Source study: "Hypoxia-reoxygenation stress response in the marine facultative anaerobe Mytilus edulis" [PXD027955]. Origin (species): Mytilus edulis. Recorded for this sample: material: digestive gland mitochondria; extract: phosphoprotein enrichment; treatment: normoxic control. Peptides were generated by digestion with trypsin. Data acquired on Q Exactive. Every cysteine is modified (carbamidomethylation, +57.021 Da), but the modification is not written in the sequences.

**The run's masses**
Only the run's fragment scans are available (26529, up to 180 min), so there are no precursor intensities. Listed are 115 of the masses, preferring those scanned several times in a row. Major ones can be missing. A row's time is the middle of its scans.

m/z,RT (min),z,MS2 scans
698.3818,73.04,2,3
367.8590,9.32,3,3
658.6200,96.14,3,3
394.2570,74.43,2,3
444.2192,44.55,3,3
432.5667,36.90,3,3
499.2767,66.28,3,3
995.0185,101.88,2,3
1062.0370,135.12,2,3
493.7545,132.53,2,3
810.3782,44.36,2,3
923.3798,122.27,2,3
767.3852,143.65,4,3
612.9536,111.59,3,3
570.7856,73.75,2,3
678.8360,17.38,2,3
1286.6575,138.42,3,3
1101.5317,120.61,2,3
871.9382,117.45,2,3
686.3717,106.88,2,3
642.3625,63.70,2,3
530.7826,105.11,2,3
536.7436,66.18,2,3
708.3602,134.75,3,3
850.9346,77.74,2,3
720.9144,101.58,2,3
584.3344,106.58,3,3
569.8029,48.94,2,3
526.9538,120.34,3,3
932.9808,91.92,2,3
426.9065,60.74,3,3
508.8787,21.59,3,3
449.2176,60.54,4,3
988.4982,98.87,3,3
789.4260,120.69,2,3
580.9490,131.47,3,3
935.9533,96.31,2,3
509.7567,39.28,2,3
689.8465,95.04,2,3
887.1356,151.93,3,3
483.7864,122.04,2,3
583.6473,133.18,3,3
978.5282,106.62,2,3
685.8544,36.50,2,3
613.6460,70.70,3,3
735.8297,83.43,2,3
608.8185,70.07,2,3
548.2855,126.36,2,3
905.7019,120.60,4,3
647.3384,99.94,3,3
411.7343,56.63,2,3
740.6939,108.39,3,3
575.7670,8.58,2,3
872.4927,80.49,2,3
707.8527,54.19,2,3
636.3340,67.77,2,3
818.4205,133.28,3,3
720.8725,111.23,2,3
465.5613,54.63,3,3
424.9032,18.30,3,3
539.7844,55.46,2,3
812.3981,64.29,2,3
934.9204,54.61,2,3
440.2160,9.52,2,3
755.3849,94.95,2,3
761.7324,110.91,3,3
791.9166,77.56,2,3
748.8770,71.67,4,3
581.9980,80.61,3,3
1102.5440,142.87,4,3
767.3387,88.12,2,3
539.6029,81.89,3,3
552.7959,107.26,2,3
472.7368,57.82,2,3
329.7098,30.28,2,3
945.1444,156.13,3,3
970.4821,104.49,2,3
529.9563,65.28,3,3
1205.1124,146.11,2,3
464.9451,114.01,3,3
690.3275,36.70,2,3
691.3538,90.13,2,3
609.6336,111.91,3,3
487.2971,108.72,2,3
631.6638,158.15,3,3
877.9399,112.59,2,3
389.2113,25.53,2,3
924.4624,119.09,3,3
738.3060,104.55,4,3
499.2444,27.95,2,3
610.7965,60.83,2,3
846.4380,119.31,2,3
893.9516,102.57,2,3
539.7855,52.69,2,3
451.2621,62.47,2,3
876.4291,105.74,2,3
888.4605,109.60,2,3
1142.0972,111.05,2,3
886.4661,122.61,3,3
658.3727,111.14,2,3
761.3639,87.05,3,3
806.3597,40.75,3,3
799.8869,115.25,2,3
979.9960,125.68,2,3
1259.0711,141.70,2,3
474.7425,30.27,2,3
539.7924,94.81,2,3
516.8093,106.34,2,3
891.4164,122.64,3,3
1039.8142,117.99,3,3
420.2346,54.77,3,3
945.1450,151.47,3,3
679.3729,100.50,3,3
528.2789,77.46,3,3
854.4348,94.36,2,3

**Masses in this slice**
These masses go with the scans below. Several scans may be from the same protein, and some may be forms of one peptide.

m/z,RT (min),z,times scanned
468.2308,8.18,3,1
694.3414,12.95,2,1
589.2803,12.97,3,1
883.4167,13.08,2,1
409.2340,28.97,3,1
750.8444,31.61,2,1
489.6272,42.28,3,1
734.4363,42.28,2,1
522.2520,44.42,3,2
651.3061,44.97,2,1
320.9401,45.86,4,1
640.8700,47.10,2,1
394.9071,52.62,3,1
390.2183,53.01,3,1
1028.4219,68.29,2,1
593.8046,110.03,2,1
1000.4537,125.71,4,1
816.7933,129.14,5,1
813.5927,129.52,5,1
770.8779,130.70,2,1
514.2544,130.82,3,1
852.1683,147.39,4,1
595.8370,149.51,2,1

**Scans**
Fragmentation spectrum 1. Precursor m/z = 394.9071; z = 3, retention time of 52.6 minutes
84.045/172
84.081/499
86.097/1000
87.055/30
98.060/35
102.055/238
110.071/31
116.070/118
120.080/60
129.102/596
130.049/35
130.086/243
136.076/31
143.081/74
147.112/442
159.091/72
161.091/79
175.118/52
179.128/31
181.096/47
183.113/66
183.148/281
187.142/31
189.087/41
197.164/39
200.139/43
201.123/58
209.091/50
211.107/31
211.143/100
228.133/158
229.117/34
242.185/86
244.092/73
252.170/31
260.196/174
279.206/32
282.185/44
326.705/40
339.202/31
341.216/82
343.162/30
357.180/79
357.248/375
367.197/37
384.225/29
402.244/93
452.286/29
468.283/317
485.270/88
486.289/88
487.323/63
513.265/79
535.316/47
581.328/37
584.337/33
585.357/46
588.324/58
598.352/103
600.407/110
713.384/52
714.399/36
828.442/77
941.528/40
Marked peaks:
  147.112 y1
  260.196 y2
  357.248 y3
  179.128 y3^2
  486.289 y4
  585.357 y5
  714.399 y6
  828.442 y7
  941.528 y8
  535.316 y9^2
  242.185 b2
  598.352 b5
  129.102 y1-H2O
  130.086 y1-NH3
  468.283 y4-H2O
  452.286 b4-NH3
  581.328 b5-NH3
  183.148 PI-CO internal
  200.139 IN-CO internal
  201.123 EV-CO internal
  211.107 EV-H2O internal
  211.143 PI internal
  228.133 IN internal
  229.117 EV internal
  244.092 NE internal
  343.162 NEV internal
  485.270 KINE internal
  84.045 imm. E-H2O
  84.081 imm. K-NH3
  86.097 imm. L/I
  87.055 imm. N
  102.055 imm. E
Suggested sequence: IKINEVEPIK
Confidence in the match: secure

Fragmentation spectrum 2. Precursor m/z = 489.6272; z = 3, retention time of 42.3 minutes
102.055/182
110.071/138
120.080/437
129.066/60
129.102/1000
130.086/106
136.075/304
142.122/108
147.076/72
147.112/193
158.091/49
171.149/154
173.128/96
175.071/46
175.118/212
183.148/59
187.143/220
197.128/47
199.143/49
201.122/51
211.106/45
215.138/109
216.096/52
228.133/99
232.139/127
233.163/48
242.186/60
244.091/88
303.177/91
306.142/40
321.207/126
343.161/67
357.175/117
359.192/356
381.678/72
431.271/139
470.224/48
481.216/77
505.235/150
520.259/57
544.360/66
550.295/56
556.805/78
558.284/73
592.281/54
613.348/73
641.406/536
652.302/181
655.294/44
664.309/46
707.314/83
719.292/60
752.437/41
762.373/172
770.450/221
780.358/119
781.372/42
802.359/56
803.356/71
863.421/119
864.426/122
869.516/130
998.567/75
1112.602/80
Compared with scan 1, the neutral mass is about 284.16 Da heavier. Recurring here: scan 1's b2. Shifted by that mass, divided by the ion's charge: that scan's y1 to 431.271 (y3 here), y2 to 544.360 (y4 here), y3 to 641.406 (y5 here), y3^2 to 321.207 (y5^2 here), y4 to 770.450 (y6 here).
Marked peaks:
  175.118 y1
  303.177 y2
  431.271 y3
  544.360 y4
  641.406 y5
  321.207 y5^2
  770.450 y6
  869.516 y7
  998.567 y8
  1112.602 y9
  556.805 y9^2
  613.348 y10^2
  242.186 b2
  158.091 y1-NH3
  752.437 y6-H2O
  343.161 NEV internal
  357.175 INE internal
  102.055 imm. E
Suggested sequence: IKINEVEPIKQR
Confidence in the match: secure

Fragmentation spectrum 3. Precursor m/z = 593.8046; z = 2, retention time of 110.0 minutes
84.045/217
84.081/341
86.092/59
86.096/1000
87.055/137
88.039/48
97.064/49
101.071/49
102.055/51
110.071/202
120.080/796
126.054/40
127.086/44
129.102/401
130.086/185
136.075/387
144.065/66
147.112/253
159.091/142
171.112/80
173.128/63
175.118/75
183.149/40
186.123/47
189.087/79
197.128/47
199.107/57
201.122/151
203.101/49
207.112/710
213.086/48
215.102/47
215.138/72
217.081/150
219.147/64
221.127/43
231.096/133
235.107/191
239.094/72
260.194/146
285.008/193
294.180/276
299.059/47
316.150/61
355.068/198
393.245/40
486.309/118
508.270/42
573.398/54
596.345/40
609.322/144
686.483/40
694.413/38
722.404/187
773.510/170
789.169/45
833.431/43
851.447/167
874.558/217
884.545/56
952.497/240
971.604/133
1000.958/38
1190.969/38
Marked peaks:
  147.112 y1
  294.180 y2
  393.245 y3
  508.270 y4
  609.322 y5
  722.404 y6
  851.447 y7
  952.497 y8
  235.107 b2
  129.102 y1-H2O
  130.086 y1-NH3
  833.431 y7-H2O
  207.112 a2
  197.128 IT-H2O internal
  203.101 TE-CO internal
  213.086 TE-H2O internal
  215.102 DV internal
  215.138 IT internal
  231.096 TE internal
  316.150 TDV internal
  84.045 imm. E-H2O
  84.081 imm. K-NH3
  86.096 imm. L/I
  88.039 imm. D
  102.055 imm. E
  120.080 imm. F
Suggested sequence: SFTEITDVFK
Confidence in the match: secure
Likely co-fragmented peptide: DTPTSLLTVLK, charge 2, m/z 594.35; its peaks: b2 217.081, y2 260.194, y5 573.398, y7 773.510, y8 874.558, y9 971.604

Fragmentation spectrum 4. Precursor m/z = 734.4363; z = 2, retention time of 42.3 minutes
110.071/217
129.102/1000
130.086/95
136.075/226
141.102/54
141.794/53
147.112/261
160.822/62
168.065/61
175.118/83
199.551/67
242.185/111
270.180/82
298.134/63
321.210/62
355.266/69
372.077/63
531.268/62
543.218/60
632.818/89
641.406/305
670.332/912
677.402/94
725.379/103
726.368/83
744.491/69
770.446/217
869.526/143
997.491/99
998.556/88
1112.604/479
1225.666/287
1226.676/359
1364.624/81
Marked peaks:
  175.118 y1
  641.406 y5
  770.446 y6
  869.526 y7
  998.556 y8
  1112.604 y9
  1225.666 y10
  677.402 y11^2
  242.185 b2
  355.266 b3
  1226.676 y10 iso1
Suggested sequence: IKINEVEPIKQR as its M+1 isotope
Confidence in the match: secure

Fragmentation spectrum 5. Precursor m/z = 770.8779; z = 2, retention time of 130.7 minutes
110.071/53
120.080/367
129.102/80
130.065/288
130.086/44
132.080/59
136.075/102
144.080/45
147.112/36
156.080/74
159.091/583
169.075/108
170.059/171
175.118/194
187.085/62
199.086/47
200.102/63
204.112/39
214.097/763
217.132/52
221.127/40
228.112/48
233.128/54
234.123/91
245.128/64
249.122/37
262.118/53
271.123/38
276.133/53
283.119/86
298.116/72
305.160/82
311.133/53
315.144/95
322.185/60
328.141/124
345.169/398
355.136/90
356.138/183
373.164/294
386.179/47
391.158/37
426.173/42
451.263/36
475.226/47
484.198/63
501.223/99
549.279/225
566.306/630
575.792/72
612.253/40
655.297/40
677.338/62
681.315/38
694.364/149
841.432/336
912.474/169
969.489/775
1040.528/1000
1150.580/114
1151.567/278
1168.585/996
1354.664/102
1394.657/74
Marked peaks:
  175.118 y1
  322.185 y2
  566.306 y4
  694.364 y5
  841.432 y6
  912.474 y7
  969.489 y8
  1040.528 y9
  1168.585 y10
  1354.664 y11
  373.164 b2
  501.223 b3
  305.160 y2-NH3
  549.279 y4-NH3
  677.338 y5-NH3
  1151.567 y10-NH3
  484.198 b3-NH3
  612.253 b5-NH3
  345.169 a2
  200.102 QA internal
  217.132 PF-CO internal
  245.128 PF internal
  276.133 FQ internal
  315.144 WQ internal
  386.179 WQA internal
  120.080 imm. F
  159.091 imm. W
Suggested sequence: WWQAGAFQPFFR
Confidence in the match: secure

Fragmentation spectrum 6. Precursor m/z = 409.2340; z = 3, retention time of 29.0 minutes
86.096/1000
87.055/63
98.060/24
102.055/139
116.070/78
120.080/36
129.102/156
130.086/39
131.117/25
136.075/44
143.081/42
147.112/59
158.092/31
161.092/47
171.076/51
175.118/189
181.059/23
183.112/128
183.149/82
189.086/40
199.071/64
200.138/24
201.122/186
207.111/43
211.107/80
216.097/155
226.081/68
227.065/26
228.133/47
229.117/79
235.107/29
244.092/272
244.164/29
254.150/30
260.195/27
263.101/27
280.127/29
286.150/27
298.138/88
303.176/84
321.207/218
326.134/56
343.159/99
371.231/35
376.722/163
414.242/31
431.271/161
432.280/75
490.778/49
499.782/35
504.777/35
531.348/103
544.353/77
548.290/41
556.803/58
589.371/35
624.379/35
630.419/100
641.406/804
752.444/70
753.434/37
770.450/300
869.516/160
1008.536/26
Against scan 2, this peptide measures about 241.18 Da lighter. Recurring here: scan 2's y2, y3, y4, y5, y5^2, y6, y7 and y9^2.
Marked peaks:
  175.118 y1
  303.176 y2
  431.271 y3
  544.353 y4
  641.406 y5
  321.207 y5^2
  770.450 y6
  869.516 y7
  499.782 y8^2
  556.803 y9^2
  228.133 b2
  158.092 y1-NH3
  286.150 y2-NH3
  414.242 y3-NH3
  624.379 y5-NH3
  752.444 y6-H2O
  376.722 y6-H2O^2
  490.778 y8-H2O^2
  548.290 y9-NH3^2
  211.107 b2-NH3
  200.138 a2
  201.122 EV-CO internal
  216.097 NE-CO internal
  226.081 NE-H2O internal
  229.117 EV internal
  244.092 NE internal
  343.159 NEV internal
  86.096 imm. L/I
  87.055 imm. N
  102.055 imm. E
Suggested sequence: INEVEPIKQR
Confidence in the match: secure

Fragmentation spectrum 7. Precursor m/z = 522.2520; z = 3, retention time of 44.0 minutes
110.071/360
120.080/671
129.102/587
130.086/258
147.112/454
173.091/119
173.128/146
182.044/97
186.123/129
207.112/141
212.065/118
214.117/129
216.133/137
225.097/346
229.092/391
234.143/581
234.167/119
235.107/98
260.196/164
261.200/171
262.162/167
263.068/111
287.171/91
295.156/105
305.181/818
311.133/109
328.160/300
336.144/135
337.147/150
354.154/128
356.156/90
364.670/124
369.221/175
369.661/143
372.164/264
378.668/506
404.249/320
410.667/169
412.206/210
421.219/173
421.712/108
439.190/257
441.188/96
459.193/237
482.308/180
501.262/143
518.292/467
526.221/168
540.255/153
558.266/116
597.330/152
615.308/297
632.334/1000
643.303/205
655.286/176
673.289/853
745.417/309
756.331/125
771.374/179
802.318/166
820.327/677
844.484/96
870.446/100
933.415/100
Marked peaks:
  147.112 y1
  234.143 y2
  305.181 y3
  404.249 y4
  518.292 y5
  632.334 y6
  745.417 y7
  235.107 b2
  372.164 b3
  459.193 b4
  558.266 b5
  673.289 b6
  337.147 b6^2
  820.327 b7
  410.667 b7^2
  933.415 b8
  129.102 y1-H2O
  130.086 y1-NH3
  216.133 y2-H2O
  287.171 y3-H2O
  501.262 y5-NH3
  615.308 y6-NH3
  354.154 b3-H2O
  441.188 b4-H2O
  540.255 b5-H2O
  655.286 b6-H2O
  756.331 b7-CH4SO
  802.318 b7-H2O
  207.112 a2
  186.123 NV-CO internal
  214.117 NV internal
  225.097 SH internal
  229.092 NN internal
  263.068 DM(ox) internal
  328.160 NNV internal
  439.190 HSVD internal
  110.071 imm. H
  120.080 imm. F
Suggested sequence: FSHSVDM(ox)INNVASK
Confidence in the match: secure

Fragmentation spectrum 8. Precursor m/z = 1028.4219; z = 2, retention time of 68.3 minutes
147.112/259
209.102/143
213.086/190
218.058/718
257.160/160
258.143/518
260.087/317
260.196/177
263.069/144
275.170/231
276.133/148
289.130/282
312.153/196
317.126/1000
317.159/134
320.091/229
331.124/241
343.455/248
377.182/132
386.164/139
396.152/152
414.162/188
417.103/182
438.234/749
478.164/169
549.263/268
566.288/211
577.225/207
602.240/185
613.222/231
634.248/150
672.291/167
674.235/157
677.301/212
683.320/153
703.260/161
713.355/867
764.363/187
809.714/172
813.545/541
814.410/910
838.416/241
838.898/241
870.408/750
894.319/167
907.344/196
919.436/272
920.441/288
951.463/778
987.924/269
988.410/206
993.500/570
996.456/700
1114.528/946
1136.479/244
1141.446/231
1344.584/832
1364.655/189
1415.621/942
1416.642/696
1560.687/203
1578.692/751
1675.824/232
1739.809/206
Marked peaks:
  147.112 y1
  275.170 y2
  438.234 y3
  566.288 y4
  713.355 y5
  814.410 y6
  951.463 y7
  1114.528 y8
  1344.584 y10
  1415.621 y11
  1578.692 y12
  331.124 b4
  478.164 b5
  257.160 y2-H2O
  258.143 y2-NH3
  549.263 y4-NH3
  1560.687 y12-H2O
  414.162 b5-CH4SO
  577.225 b6-CH4SO
  260.087 SGD internal
  263.069 DM(ox) internal
  276.133 FQ internal
  320.091 GDM(ox) internal
  377.182 TFQ internal
Suggested sequence: ASGDM(ox)YADDYHTFQYQK
Confidence in the match: secure

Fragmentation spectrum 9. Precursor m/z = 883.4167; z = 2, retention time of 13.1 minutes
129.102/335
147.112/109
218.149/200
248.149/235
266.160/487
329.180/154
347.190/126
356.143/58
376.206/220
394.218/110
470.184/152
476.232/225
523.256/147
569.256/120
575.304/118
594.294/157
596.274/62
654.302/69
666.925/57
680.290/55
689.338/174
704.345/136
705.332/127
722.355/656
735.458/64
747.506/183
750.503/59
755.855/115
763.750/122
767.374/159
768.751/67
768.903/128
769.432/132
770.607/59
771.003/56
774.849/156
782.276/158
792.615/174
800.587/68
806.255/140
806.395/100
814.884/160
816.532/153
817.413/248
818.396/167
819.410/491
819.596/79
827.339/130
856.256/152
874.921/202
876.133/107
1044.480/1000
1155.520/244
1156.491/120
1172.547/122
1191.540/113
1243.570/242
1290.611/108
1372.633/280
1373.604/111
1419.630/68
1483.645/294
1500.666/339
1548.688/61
Marked peaks:
  147.112 y1
  218.149 y2
  347.190 y3
  476.232 y4
  575.304 y5
  689.338 y6
  818.396 y7
  1044.480 y9
  1172.547 y10
  1243.570 y11
  1372.633 y12
  1500.666 y13
  814.884 y14^2
  266.160 b2
  394.218 b3
  523.256 b4
  594.294 b5
  722.355 b6
  819.410 b7
  1191.540 b10
  596.274 b10^2
  1290.611 b11
  1419.630 b12
  1548.688 b13
  774.849 b13^2
  129.102 y1-H2O
  329.180 y3-H2O
  1155.520 y10-NH3
  1483.645 y13-NH3
  248.149 b2-H2O
  376.206 b3-H2O
  704.345 b6-H2O
  705.332 b6-NH3
  874.921 prec-NH3^2
  356.143 PEE internal
  470.184 PEEN internal
  569.256 PEENV internal
Suggested sequence: HKQEAQPEENVEEAK
Confidence in the match: secure

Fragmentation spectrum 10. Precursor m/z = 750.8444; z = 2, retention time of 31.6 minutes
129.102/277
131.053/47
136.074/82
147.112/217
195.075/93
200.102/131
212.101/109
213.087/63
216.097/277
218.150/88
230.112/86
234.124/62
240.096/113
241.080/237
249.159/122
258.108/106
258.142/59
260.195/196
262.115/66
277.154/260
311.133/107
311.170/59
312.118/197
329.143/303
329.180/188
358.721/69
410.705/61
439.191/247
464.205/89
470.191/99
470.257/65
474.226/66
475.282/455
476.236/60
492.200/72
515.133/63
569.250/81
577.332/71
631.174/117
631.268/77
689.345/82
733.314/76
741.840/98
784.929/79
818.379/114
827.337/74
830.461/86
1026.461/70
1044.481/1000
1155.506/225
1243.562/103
Compared with scan 9, the neutral mass is about 265.14 Da lighter. The peaks in common include that scan's y1, y2, y4, y6, y7, y9 and y11. Moved by the same mass: that scan's b4 to 258.108 (b2 here), b5 to 329.143 (b3 here).
Marked peaks:
  147.112 y1
  218.150 y2
  476.236 y4
  689.345 y6
  818.379 y7
  474.226 y8^2
  1044.481 y9
  1243.562 y11
  258.108 b2
  329.143 b3
  129.102 y1-H2O
  329.180 y3-H2O
  1026.461 y9-H2O
  1155.506 y10-NH3
  240.096 b2-H2O
  241.080 b2-NH3
  311.133 b3-H2O
  312.118 b3-NH3
  439.191 b4-H2O
  230.112 a2
  741.840 prec-H2O^2
  200.102 AQ internal
Suggested sequence: QEAQPEENVEEAK
Confidence in the match: secure

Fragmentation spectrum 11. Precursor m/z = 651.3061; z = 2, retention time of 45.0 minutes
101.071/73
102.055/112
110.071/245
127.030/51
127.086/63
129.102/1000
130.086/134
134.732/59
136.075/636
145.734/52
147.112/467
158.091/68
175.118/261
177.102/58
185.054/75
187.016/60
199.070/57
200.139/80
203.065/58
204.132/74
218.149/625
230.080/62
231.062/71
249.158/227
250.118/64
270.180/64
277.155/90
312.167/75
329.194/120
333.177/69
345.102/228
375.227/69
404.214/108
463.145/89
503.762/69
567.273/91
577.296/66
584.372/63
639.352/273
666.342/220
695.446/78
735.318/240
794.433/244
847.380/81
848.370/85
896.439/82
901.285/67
Marked peaks:
  147.112 y1
  218.149 y2
  333.177 y3
  404.214 y4
  567.273 y5
  666.342 y6
  794.433 y7
  231.062 b2
  345.102 b3
  735.318 b6
  129.102 y1-H2O
  130.086 y1-NH3
  200.139 y2-H2O
  203.065 a2
  136.075 imm. Y
Suggested sequence: DDNYKVYADAK
Confidence in the match: secure

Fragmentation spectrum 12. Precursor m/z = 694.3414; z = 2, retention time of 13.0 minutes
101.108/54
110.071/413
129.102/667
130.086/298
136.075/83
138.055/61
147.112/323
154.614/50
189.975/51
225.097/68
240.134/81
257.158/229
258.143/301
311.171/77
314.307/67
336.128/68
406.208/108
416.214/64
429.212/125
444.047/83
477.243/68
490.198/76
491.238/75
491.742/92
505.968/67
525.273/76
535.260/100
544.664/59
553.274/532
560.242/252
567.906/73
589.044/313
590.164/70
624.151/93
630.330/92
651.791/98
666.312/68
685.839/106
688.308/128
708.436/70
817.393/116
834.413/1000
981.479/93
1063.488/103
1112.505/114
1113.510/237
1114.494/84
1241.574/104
Marked peaks:
  147.112 y1
  406.208 y3
  477.243 y4
  834.413 y7
  416.214 b4
  553.274 b5
  981.479 b9
  491.238 b9^2
  1112.505 b10
  129.102 y1-H2O
  130.086 y1-NH3
  257.158 y2-H2O
  258.143 y2-NH3
  817.393 y7-NH3
  1241.574 y11-NH3
  311.171 b3-H2O
  535.260 b5-H2O
  101.108 a1
  525.273 a5
  225.097 SH internal
  429.212 PPYA internal
  688.308 PPYAMQ internal
  110.071 imm. H
  136.075 imm. Y
  491.742 b9^2 iso1
  1113.510 b10 iso1
Suggested sequence: KAESHPPYAMQK as its M+1 isotope
Confidence in the match: probable

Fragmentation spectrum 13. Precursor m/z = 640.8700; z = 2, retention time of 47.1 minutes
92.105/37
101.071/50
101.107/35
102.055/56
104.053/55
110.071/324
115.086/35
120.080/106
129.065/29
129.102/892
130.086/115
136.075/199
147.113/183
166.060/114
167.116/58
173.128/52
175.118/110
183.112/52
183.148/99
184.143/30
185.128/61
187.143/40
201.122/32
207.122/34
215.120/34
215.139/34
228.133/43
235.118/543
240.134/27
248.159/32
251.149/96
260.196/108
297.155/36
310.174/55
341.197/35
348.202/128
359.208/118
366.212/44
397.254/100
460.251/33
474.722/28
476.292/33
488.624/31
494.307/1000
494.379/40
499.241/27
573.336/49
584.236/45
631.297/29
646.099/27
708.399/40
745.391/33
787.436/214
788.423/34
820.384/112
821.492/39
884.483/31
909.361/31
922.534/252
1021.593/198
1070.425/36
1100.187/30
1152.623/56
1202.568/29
Marked peaks:
  147.113 y1
  260.196 y2
  397.254 y3
  494.307 y4
  708.399 y6
  821.492 y7
  922.534 y8
  1021.593 y9
  1152.623 y10
  359.208 b3
  460.251 b4
  573.336 b5
  787.436 b7
  884.483 b8
  129.102 y1-H2O
  130.086 y1-NH3
  476.292 y4-H2O
  341.197 b3-H2O
  101.107 a1
  173.128 VT-CO internal
  183.112 VT-H2O internal
  187.143 TI-CO internal
  201.122 VT internal
  207.122 PH-CO internal
  215.139 TI internal
  235.118 PH internal
  251.149 HL internal
  348.202 PHL internal
  104.053 imm. M
  110.071 imm. H
Suggested sequence: KMVTIVDPHLK
Confidence in the match: secure

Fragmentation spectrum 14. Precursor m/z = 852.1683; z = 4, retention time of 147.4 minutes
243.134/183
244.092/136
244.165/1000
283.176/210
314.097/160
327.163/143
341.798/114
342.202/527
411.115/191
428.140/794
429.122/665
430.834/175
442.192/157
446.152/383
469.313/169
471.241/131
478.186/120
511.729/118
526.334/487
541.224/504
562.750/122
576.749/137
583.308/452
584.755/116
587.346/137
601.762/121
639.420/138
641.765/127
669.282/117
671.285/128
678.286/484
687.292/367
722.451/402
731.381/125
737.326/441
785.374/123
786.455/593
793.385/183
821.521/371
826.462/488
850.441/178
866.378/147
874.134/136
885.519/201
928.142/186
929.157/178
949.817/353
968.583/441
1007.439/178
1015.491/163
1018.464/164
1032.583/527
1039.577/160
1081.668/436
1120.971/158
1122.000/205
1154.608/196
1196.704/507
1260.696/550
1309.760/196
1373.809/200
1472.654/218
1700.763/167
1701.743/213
Marked peaks:
  244.165 y2
  469.313 y4
  526.334 y5
  639.420 y6
  786.455 y7
  885.519 y8
  1032.583 y9
  1260.696 y11
  244.092 b2
  446.152 b4
  722.451 y7-CH4SO
  821.521 y8-CH4SO
  1196.704 y11-CH4SO
  314.097 b3-NH3
  428.140 b4-H2O
  429.122 b4-NH3
  541.224 b5-H2O
  1007.439 b18-NH3^2
  283.176 GPK internal
  342.202 IDL internal
  442.192 PQTD internal
Suggested sequence: QDSDIPQTDTHWFSESGVIDLFVM(ox)LGPKPK as its M+2 isotope
Confidence in the match: probable

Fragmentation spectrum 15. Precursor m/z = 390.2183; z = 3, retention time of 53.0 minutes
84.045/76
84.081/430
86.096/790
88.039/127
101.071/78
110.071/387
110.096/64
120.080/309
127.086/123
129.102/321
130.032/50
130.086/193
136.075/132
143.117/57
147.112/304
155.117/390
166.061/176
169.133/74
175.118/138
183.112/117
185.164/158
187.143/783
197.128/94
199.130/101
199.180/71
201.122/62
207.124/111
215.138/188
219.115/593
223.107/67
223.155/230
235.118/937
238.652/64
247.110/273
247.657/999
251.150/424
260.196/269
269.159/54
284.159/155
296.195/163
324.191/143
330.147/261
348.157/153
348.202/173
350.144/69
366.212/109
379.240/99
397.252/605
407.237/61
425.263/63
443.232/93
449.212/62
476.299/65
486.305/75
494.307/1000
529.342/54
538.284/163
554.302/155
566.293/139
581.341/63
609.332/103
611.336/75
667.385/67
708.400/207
Compared with scan 13, this peptide measures about 112.09 Da lighter. The peaks in common include that scan's y1, y2, y3, y4 and y6. Moved by the same mass: that scan's b3 to 247.110 (b2 here), b4 to 348.157 (b3 here).
Marked peaks:
  147.112 y1
  260.196 y2
  397.252 y3
  199.130 y3^2
  494.307 y4
  247.657 y4^2
  609.332 y5
  708.400 y6
  247.110 b2
  348.157 b3
  129.102 y1-H2O
  130.086 y1-NH3
  476.299 y4-H2O
  183.112 b2-CH4SO
  284.159 b3-CH4SO
  330.147 b3-H2O
  443.232 b4-H2O
  611.336 b6-CH4SO
  219.115 a2
  187.143 TI-CO internal
  197.128 TI-H2O internal
  201.122 VT internal
  207.124 PH-CO internal
  215.138 TI internal
  223.155 HL-CO internal
  235.118 PH internal
  251.150 HL internal
  348.202 PHL internal
  350.144 DPH internal
  449.212 VDPH internal
  84.081 imm. K-NH3
  86.096 imm. L/I
  88.039 imm. D
  110.071 imm. H
Suggested sequence: M(ox)VTIVDPHLK
Confidence in the match: secure

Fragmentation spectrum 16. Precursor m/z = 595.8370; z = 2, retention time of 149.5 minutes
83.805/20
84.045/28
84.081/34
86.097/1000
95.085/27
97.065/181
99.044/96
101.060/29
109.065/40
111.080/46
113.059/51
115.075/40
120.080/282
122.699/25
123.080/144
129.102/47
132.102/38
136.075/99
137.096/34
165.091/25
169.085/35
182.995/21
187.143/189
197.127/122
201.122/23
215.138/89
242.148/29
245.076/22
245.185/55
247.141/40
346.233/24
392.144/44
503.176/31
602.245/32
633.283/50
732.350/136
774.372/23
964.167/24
Marked peaks:
  132.102 y1
  245.185 y2
  346.233 y3
  242.148 b2
  633.283 b5
  732.350 b6
  187.143 IT-CO internal
  197.127 IT-H2O internal
  215.138 IT internal
  245.076 ED internal
  247.141 FV internal
  392.144 EDF internal
  84.045 imm. E-H2O
  86.097 imm. L/I
  120.080 imm. F
Suggested sequence: LQEDFVITLL
Confidence in the match: secure

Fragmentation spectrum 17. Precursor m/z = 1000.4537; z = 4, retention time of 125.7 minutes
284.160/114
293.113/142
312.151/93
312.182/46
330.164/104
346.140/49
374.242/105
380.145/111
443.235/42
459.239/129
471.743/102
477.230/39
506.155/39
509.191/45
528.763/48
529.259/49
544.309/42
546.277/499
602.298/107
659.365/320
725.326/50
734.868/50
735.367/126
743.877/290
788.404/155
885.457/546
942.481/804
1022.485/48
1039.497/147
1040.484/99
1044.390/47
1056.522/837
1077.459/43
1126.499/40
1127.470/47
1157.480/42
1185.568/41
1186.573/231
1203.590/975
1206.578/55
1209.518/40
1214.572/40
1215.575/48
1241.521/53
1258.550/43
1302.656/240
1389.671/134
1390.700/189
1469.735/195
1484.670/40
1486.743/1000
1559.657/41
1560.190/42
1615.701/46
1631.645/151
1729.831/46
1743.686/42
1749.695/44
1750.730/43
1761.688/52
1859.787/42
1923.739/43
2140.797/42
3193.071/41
Marked peaks:
  312.182 y2
  459.239 y3
  546.277 y4
  659.365 y5
  788.404 y6
  885.457 y7
  443.235 y7^2
  942.481 y8
  471.743 y8^2
  1056.522 y9
  528.763 y9^2
  1203.590 y10
  602.298 y10^2
  1302.656 y11
  1486.743 y13
  743.877 y13^2
  1729.831 y15
  374.242 b3
  1039.497 y9-NH3
  1185.568 y10-H2O
  1186.573 y10-NH3
  734.868 y13-H2O^2
  735.367 b6-H2O
  284.160 PSV internal
  293.113 EY internal
  330.164 LSE internal
  380.145 SEY internal
  477.230 EISF internal
  506.155 DM(ox)NE internal
  509.191 SEYE internal
Suggested sequence: FLLSEYEGSTNDLHTWNDM(ox)NEPSVFNGPEISFHR
Confidence in the match: probable

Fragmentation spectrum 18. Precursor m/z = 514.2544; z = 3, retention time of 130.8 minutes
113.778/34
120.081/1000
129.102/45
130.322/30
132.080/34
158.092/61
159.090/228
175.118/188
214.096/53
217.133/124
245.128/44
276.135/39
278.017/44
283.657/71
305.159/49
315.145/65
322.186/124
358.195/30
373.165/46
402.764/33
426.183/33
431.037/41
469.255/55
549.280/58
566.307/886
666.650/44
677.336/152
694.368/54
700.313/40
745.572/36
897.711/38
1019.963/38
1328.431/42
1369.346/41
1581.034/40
Same neutral mass as scan 5, at another charge and at about the same time. Shared peaks include that scan's b2, y1, y2, y4 and y5.
Marked peaks:
  175.118 y1
  322.186 y2
  469.255 y3
  566.307 y4
  283.657 y4^2
  694.368 y5
  373.165 b2
  700.313 b6
  158.092 y1-NH3
  305.159 y2-NH3
  549.280 y4-NH3
  677.336 y5-NH3
  217.133 PF-CO internal
  245.128 PF internal
  276.135 FQ internal
  315.145 WQ internal
  120.081 imm. F
  159.090 imm. W
Suggested sequence: WWQAGAFQPFFR
Confidence in the match: secure

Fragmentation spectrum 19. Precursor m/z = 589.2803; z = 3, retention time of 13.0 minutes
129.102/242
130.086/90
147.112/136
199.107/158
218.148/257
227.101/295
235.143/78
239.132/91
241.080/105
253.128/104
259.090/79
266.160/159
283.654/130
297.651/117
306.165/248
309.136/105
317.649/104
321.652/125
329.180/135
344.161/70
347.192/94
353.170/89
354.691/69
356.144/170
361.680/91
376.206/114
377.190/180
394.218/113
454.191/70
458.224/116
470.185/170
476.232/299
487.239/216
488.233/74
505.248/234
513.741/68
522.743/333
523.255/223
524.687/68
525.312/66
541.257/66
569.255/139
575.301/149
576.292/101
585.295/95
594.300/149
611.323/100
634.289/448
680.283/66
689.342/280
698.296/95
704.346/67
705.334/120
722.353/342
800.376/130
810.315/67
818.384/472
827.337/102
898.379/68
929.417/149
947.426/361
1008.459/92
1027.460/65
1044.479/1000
The same neutral mass as scan 9, in a different charge state and at about the same time. Shared peaks include that scan's y1, y2, y3, y4, y5, y6, y7 and y9.
Marked peaks:
  147.112 y1
  218.148 y2
  347.192 y3
  476.232 y4
  575.301 y5
  689.342 y6
  818.384 y7
  947.426 y8
  1044.479 y9
  522.743 y9^2
  266.160 b2
  394.218 b3
  523.255 b4
  594.300 b5
  297.651 b5^2
  722.353 b6
  361.680 b6^2
  129.102 y1-H2O
  130.086 y1-NH3
  329.180 y3-H2O
  458.224 y4-H2O
  800.376 y7-H2O
  929.417 y8-H2O
  1027.460 y9-NH3
  513.741 y9-H2O^2
  376.206 b3-H2O
  377.190 b3-NH3
  505.248 b4-H2O
  253.128 b4-H2O^2
  704.346 b6-H2O
  705.334 b6-NH3
  353.170 b6-NH3^2
  199.107 PE-CO internal
  227.101 PE internal
  241.080 EE-H2O internal
  259.090 EE internal
  356.144 PEE internal
  470.185 PEEN internal
  569.255 PEENV internal
  698.296 PEENVE internal
Suggested sequence: HKQEAQPEENVEEAK
Confidence in the match: secure

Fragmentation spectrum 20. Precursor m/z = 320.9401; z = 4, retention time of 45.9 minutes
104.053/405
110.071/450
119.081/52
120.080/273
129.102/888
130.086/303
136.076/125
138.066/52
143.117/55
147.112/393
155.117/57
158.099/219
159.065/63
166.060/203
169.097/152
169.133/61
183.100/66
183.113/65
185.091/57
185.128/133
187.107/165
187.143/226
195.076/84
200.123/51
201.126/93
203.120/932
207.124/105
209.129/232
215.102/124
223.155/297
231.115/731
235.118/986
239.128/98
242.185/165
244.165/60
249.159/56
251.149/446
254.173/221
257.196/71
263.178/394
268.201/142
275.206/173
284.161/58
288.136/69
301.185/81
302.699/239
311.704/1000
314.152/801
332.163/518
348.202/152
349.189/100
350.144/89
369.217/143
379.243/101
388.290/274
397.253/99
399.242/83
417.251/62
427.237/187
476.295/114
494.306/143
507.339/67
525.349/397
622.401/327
Marked peaks:
  147.112 y1
  275.206 y2
  388.290 y3
  525.349 y4
  263.178 y4^2
  622.401 y5
  311.704 y5^2
  369.217 y6^2
  231.115 b2
  332.163 b3
  129.102 y1-H2O
  130.086 y1-NH3
  257.196 y2-H2O
  507.339 y4-H2O
  314.152 b3-H2O
  427.237 b4-H2O
  203.120 a2
  187.107 VD-CO internal
  207.124 PH-CO internal
  215.102 VD internal
  223.155 HL-CO internal
  235.118 PH internal
  242.185 LK internal
  251.149 HL internal
  348.202 PHL internal
  350.144 DPH internal
  379.243 HLK internal
  476.295 PHLK internal
  104.053 imm. M
  110.071 imm. H
Suggested sequence: MVTIVDPHLKK
Confidence in the match: secure

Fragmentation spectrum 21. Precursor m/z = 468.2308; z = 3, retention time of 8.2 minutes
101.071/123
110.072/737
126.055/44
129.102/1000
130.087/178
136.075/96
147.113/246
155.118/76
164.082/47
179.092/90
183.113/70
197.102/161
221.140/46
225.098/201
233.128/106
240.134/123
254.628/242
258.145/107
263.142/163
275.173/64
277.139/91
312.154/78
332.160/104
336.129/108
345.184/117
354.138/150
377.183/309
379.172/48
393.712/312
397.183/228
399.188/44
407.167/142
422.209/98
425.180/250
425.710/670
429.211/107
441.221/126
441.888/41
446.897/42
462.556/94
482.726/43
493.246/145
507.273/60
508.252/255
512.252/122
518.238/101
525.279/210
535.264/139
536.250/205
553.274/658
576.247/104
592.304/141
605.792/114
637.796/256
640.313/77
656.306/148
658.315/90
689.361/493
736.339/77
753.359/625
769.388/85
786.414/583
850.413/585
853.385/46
Marked peaks:
  147.113 y1
  275.173 y2
  422.209 y3
  493.246 y4
  656.306 y5
  753.359 y6
  377.183 y6^2
  850.413 y7
  425.710 y7^2
  637.796 y11^2
  553.274 b5
  277.139 b5^2
  129.102 y1-H2O
  130.087 y1-NH3
  258.145 y2-NH3
  689.361 y6-CH4SO
  736.339 y6-NH3
  345.184 y6-CH4SO^2
  786.414 y7-CH4SO
  393.712 y7-CH4SO^2
  605.792 y11-CH4SO^2
  183.113 b2-NH3
  312.154 b3-NH3
  399.188 b4-NH3
  535.264 b5-H2O
  536.250 b5-NH3
  482.726 b9-NH3^2
  525.279 a5
  446.897 prec-CH4SO^3
  462.556 prec-NH3^3
  197.102 SH-CO internal
  225.098 SH internal
  332.160 PYA internal
  336.129 ESH-H2O internal
  354.138 ESH internal
  425.180 AESH internal
  429.211 PPYA internal
  576.247 PPYAM(ox) internal
  101.071 imm. Q
  110.072 imm. H
  136.075 imm. Y
Suggested sequence: KAESHPPYAM(ox)QK
Confidence in the match: secure

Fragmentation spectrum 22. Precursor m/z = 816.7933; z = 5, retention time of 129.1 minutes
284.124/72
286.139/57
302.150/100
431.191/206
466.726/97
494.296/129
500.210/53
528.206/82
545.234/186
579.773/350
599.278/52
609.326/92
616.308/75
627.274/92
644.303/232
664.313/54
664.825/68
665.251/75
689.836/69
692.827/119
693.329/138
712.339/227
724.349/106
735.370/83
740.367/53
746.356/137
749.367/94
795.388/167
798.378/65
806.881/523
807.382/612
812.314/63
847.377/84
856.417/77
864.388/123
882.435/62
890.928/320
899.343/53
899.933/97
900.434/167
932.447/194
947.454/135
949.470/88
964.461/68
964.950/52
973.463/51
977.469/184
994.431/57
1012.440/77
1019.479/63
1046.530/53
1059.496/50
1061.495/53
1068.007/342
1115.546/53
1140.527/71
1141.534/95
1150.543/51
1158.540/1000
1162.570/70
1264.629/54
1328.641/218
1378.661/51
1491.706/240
Marked peaks: nothing assigned
Suggested sequence: none found

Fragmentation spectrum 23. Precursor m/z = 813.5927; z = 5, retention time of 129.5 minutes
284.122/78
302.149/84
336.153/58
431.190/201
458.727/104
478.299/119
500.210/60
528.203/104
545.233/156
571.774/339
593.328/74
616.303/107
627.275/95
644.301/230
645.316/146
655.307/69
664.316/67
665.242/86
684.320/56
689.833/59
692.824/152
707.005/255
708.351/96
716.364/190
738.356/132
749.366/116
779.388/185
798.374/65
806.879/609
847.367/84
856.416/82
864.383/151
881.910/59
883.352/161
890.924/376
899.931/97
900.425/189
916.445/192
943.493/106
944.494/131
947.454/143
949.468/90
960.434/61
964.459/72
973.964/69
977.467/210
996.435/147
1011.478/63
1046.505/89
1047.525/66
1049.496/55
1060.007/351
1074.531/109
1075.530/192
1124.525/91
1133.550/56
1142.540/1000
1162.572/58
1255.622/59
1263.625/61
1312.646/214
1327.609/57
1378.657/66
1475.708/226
Marked peaks:
  478.299 y4
  593.328 y5
  708.351 y6
  779.388 y7
  916.445 y8
  458.727 y8^2
  1142.540 y10
  571.774 y10^2
  1255.622 y11
  1312.646 y12
  1475.708 y13
  738.356 y13^2
  1011.478 y18^2
  1060.007 y19^2
  707.005 y19^3
  336.153 b3
  1327.609 b13
  664.316 b13^2
  692.824 b14^2
  749.366 b15^2
  806.879 b16^2
  856.416 b17^2
  899.931 b18^2
  1124.525 y10-H2O
  973.964 y17-H2O^2
  655.307 b13-H2O^2
  890.924 b18-H2O^2
  964.459 b19-H2O^2
  302.149 FPG internal
  431.190 PGFE internal
  545.233 PGFEN internal
  644.301 PGFENV internal
  900.425 b18^2 iso1
Suggested sequence: SFTDSKPHGPSSVGLDVSFPGFENVYGIPEHADDFALK
Confidence in the match: secure

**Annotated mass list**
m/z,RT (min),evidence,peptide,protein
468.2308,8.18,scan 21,KAESHPPYAM(ox)QK,GHITM (A0A8S3R597)
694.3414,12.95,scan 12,KAESHPPYAMQK as its M+1 isotope,GHITM (A0A8S3R597)
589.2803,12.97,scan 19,HKQEAQPEENVEEAK,Glucosidase II subunit alpha (A0A8S3QER1)
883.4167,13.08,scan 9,HKQEAQPEENVEEAK,Glucosidase II subunit alpha (A0A8S3QER1)
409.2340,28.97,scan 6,INEVEPIKQR,Glucosidase II subunit alpha (A0A8S3QER1)
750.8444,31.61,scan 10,QEAQPEENVEEAK,Glucosidase II subunit alpha (A0A8S3QER1)
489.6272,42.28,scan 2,IKINEVEPIKQR,Glucosidase II subunit alpha (A0A8S3QER1)
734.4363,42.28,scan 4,IKINEVEPIKQR as its M+1 isotope,Glucosidase II subunit alpha (A0A8S3QER1)
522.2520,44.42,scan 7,FSHSVDM(ox)INNVASK,Glucosidase II subunit alpha (A0A8S3QER1)
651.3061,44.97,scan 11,DDNYKVYADAK,Glucosidase II subunit alpha (A0A8S3QER1)
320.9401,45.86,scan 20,MVTIVDPHLKK,Glucosidase II subunit alpha (A0A8S3QER1)
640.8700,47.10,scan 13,KMVTIVDPHLK,Glucosidase II subunit alpha (A0A8S3QER1)
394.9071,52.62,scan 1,IKINEVEPIK,Glucosidase II subunit alpha (A0A8S3QER1)
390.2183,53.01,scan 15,M(ox)VTIVDPHLK,Glucosidase II subunit alpha (A0A8S3QER1)
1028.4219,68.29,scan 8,ASGDM(ox)YADDYHTFQYQK,Glucosidase II subunit alpha (A0A8S3QER1)
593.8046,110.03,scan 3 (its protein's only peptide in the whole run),SFTEITDVFK,Growth hormone-regulated TBC protein 1 (A0A8S3V2P2) (rests on one peptide)
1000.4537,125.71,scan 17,FLLSEYEGSTNDLHTWNDM(ox)NEPSVFNGPEISFHR,Glucosidase II subunit alpha (A0A8S3QER1)
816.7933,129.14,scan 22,not assigned,-
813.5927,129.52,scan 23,SFTDSKPHGPSSVGLDVSFPGFENVYGIPEHADDFALK,Glucosidase II subunit alpha (A0A8S3QER1)
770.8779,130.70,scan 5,WWQAGAFQPFFR,Glucosidase II subunit alpha (A0A8S3QER1)
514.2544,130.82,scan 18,WWQAGAFQPFFR,Glucosidase II subunit alpha (A0A8S3QER1)
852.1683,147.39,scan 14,QDSDIPQTDTHWFSESGVIDLFVM(ox)LGPKPK as its M+2 isotope,Glucosidase II subunit alpha (A0A8S3QER1)
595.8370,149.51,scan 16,LQEDFVITLL,Glucosidase II subunit alpha (A0A8S3QER1)

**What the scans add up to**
- Scans 1, 2, 4, 5, 6, 7, 8, 9, 10, 11, 13, 14, 15, 16, 17, 18, 19, 20 and 23: 16 peptides of Glucosidase II subunit alpha (MEDL_10364, A0A8S3QER1). These scans cover residues 94-105, 156-170, 207-244, 319-348, 417-430, 433-455, 496-529, 634-645, 800-816 and 894-903 of its 903 residues.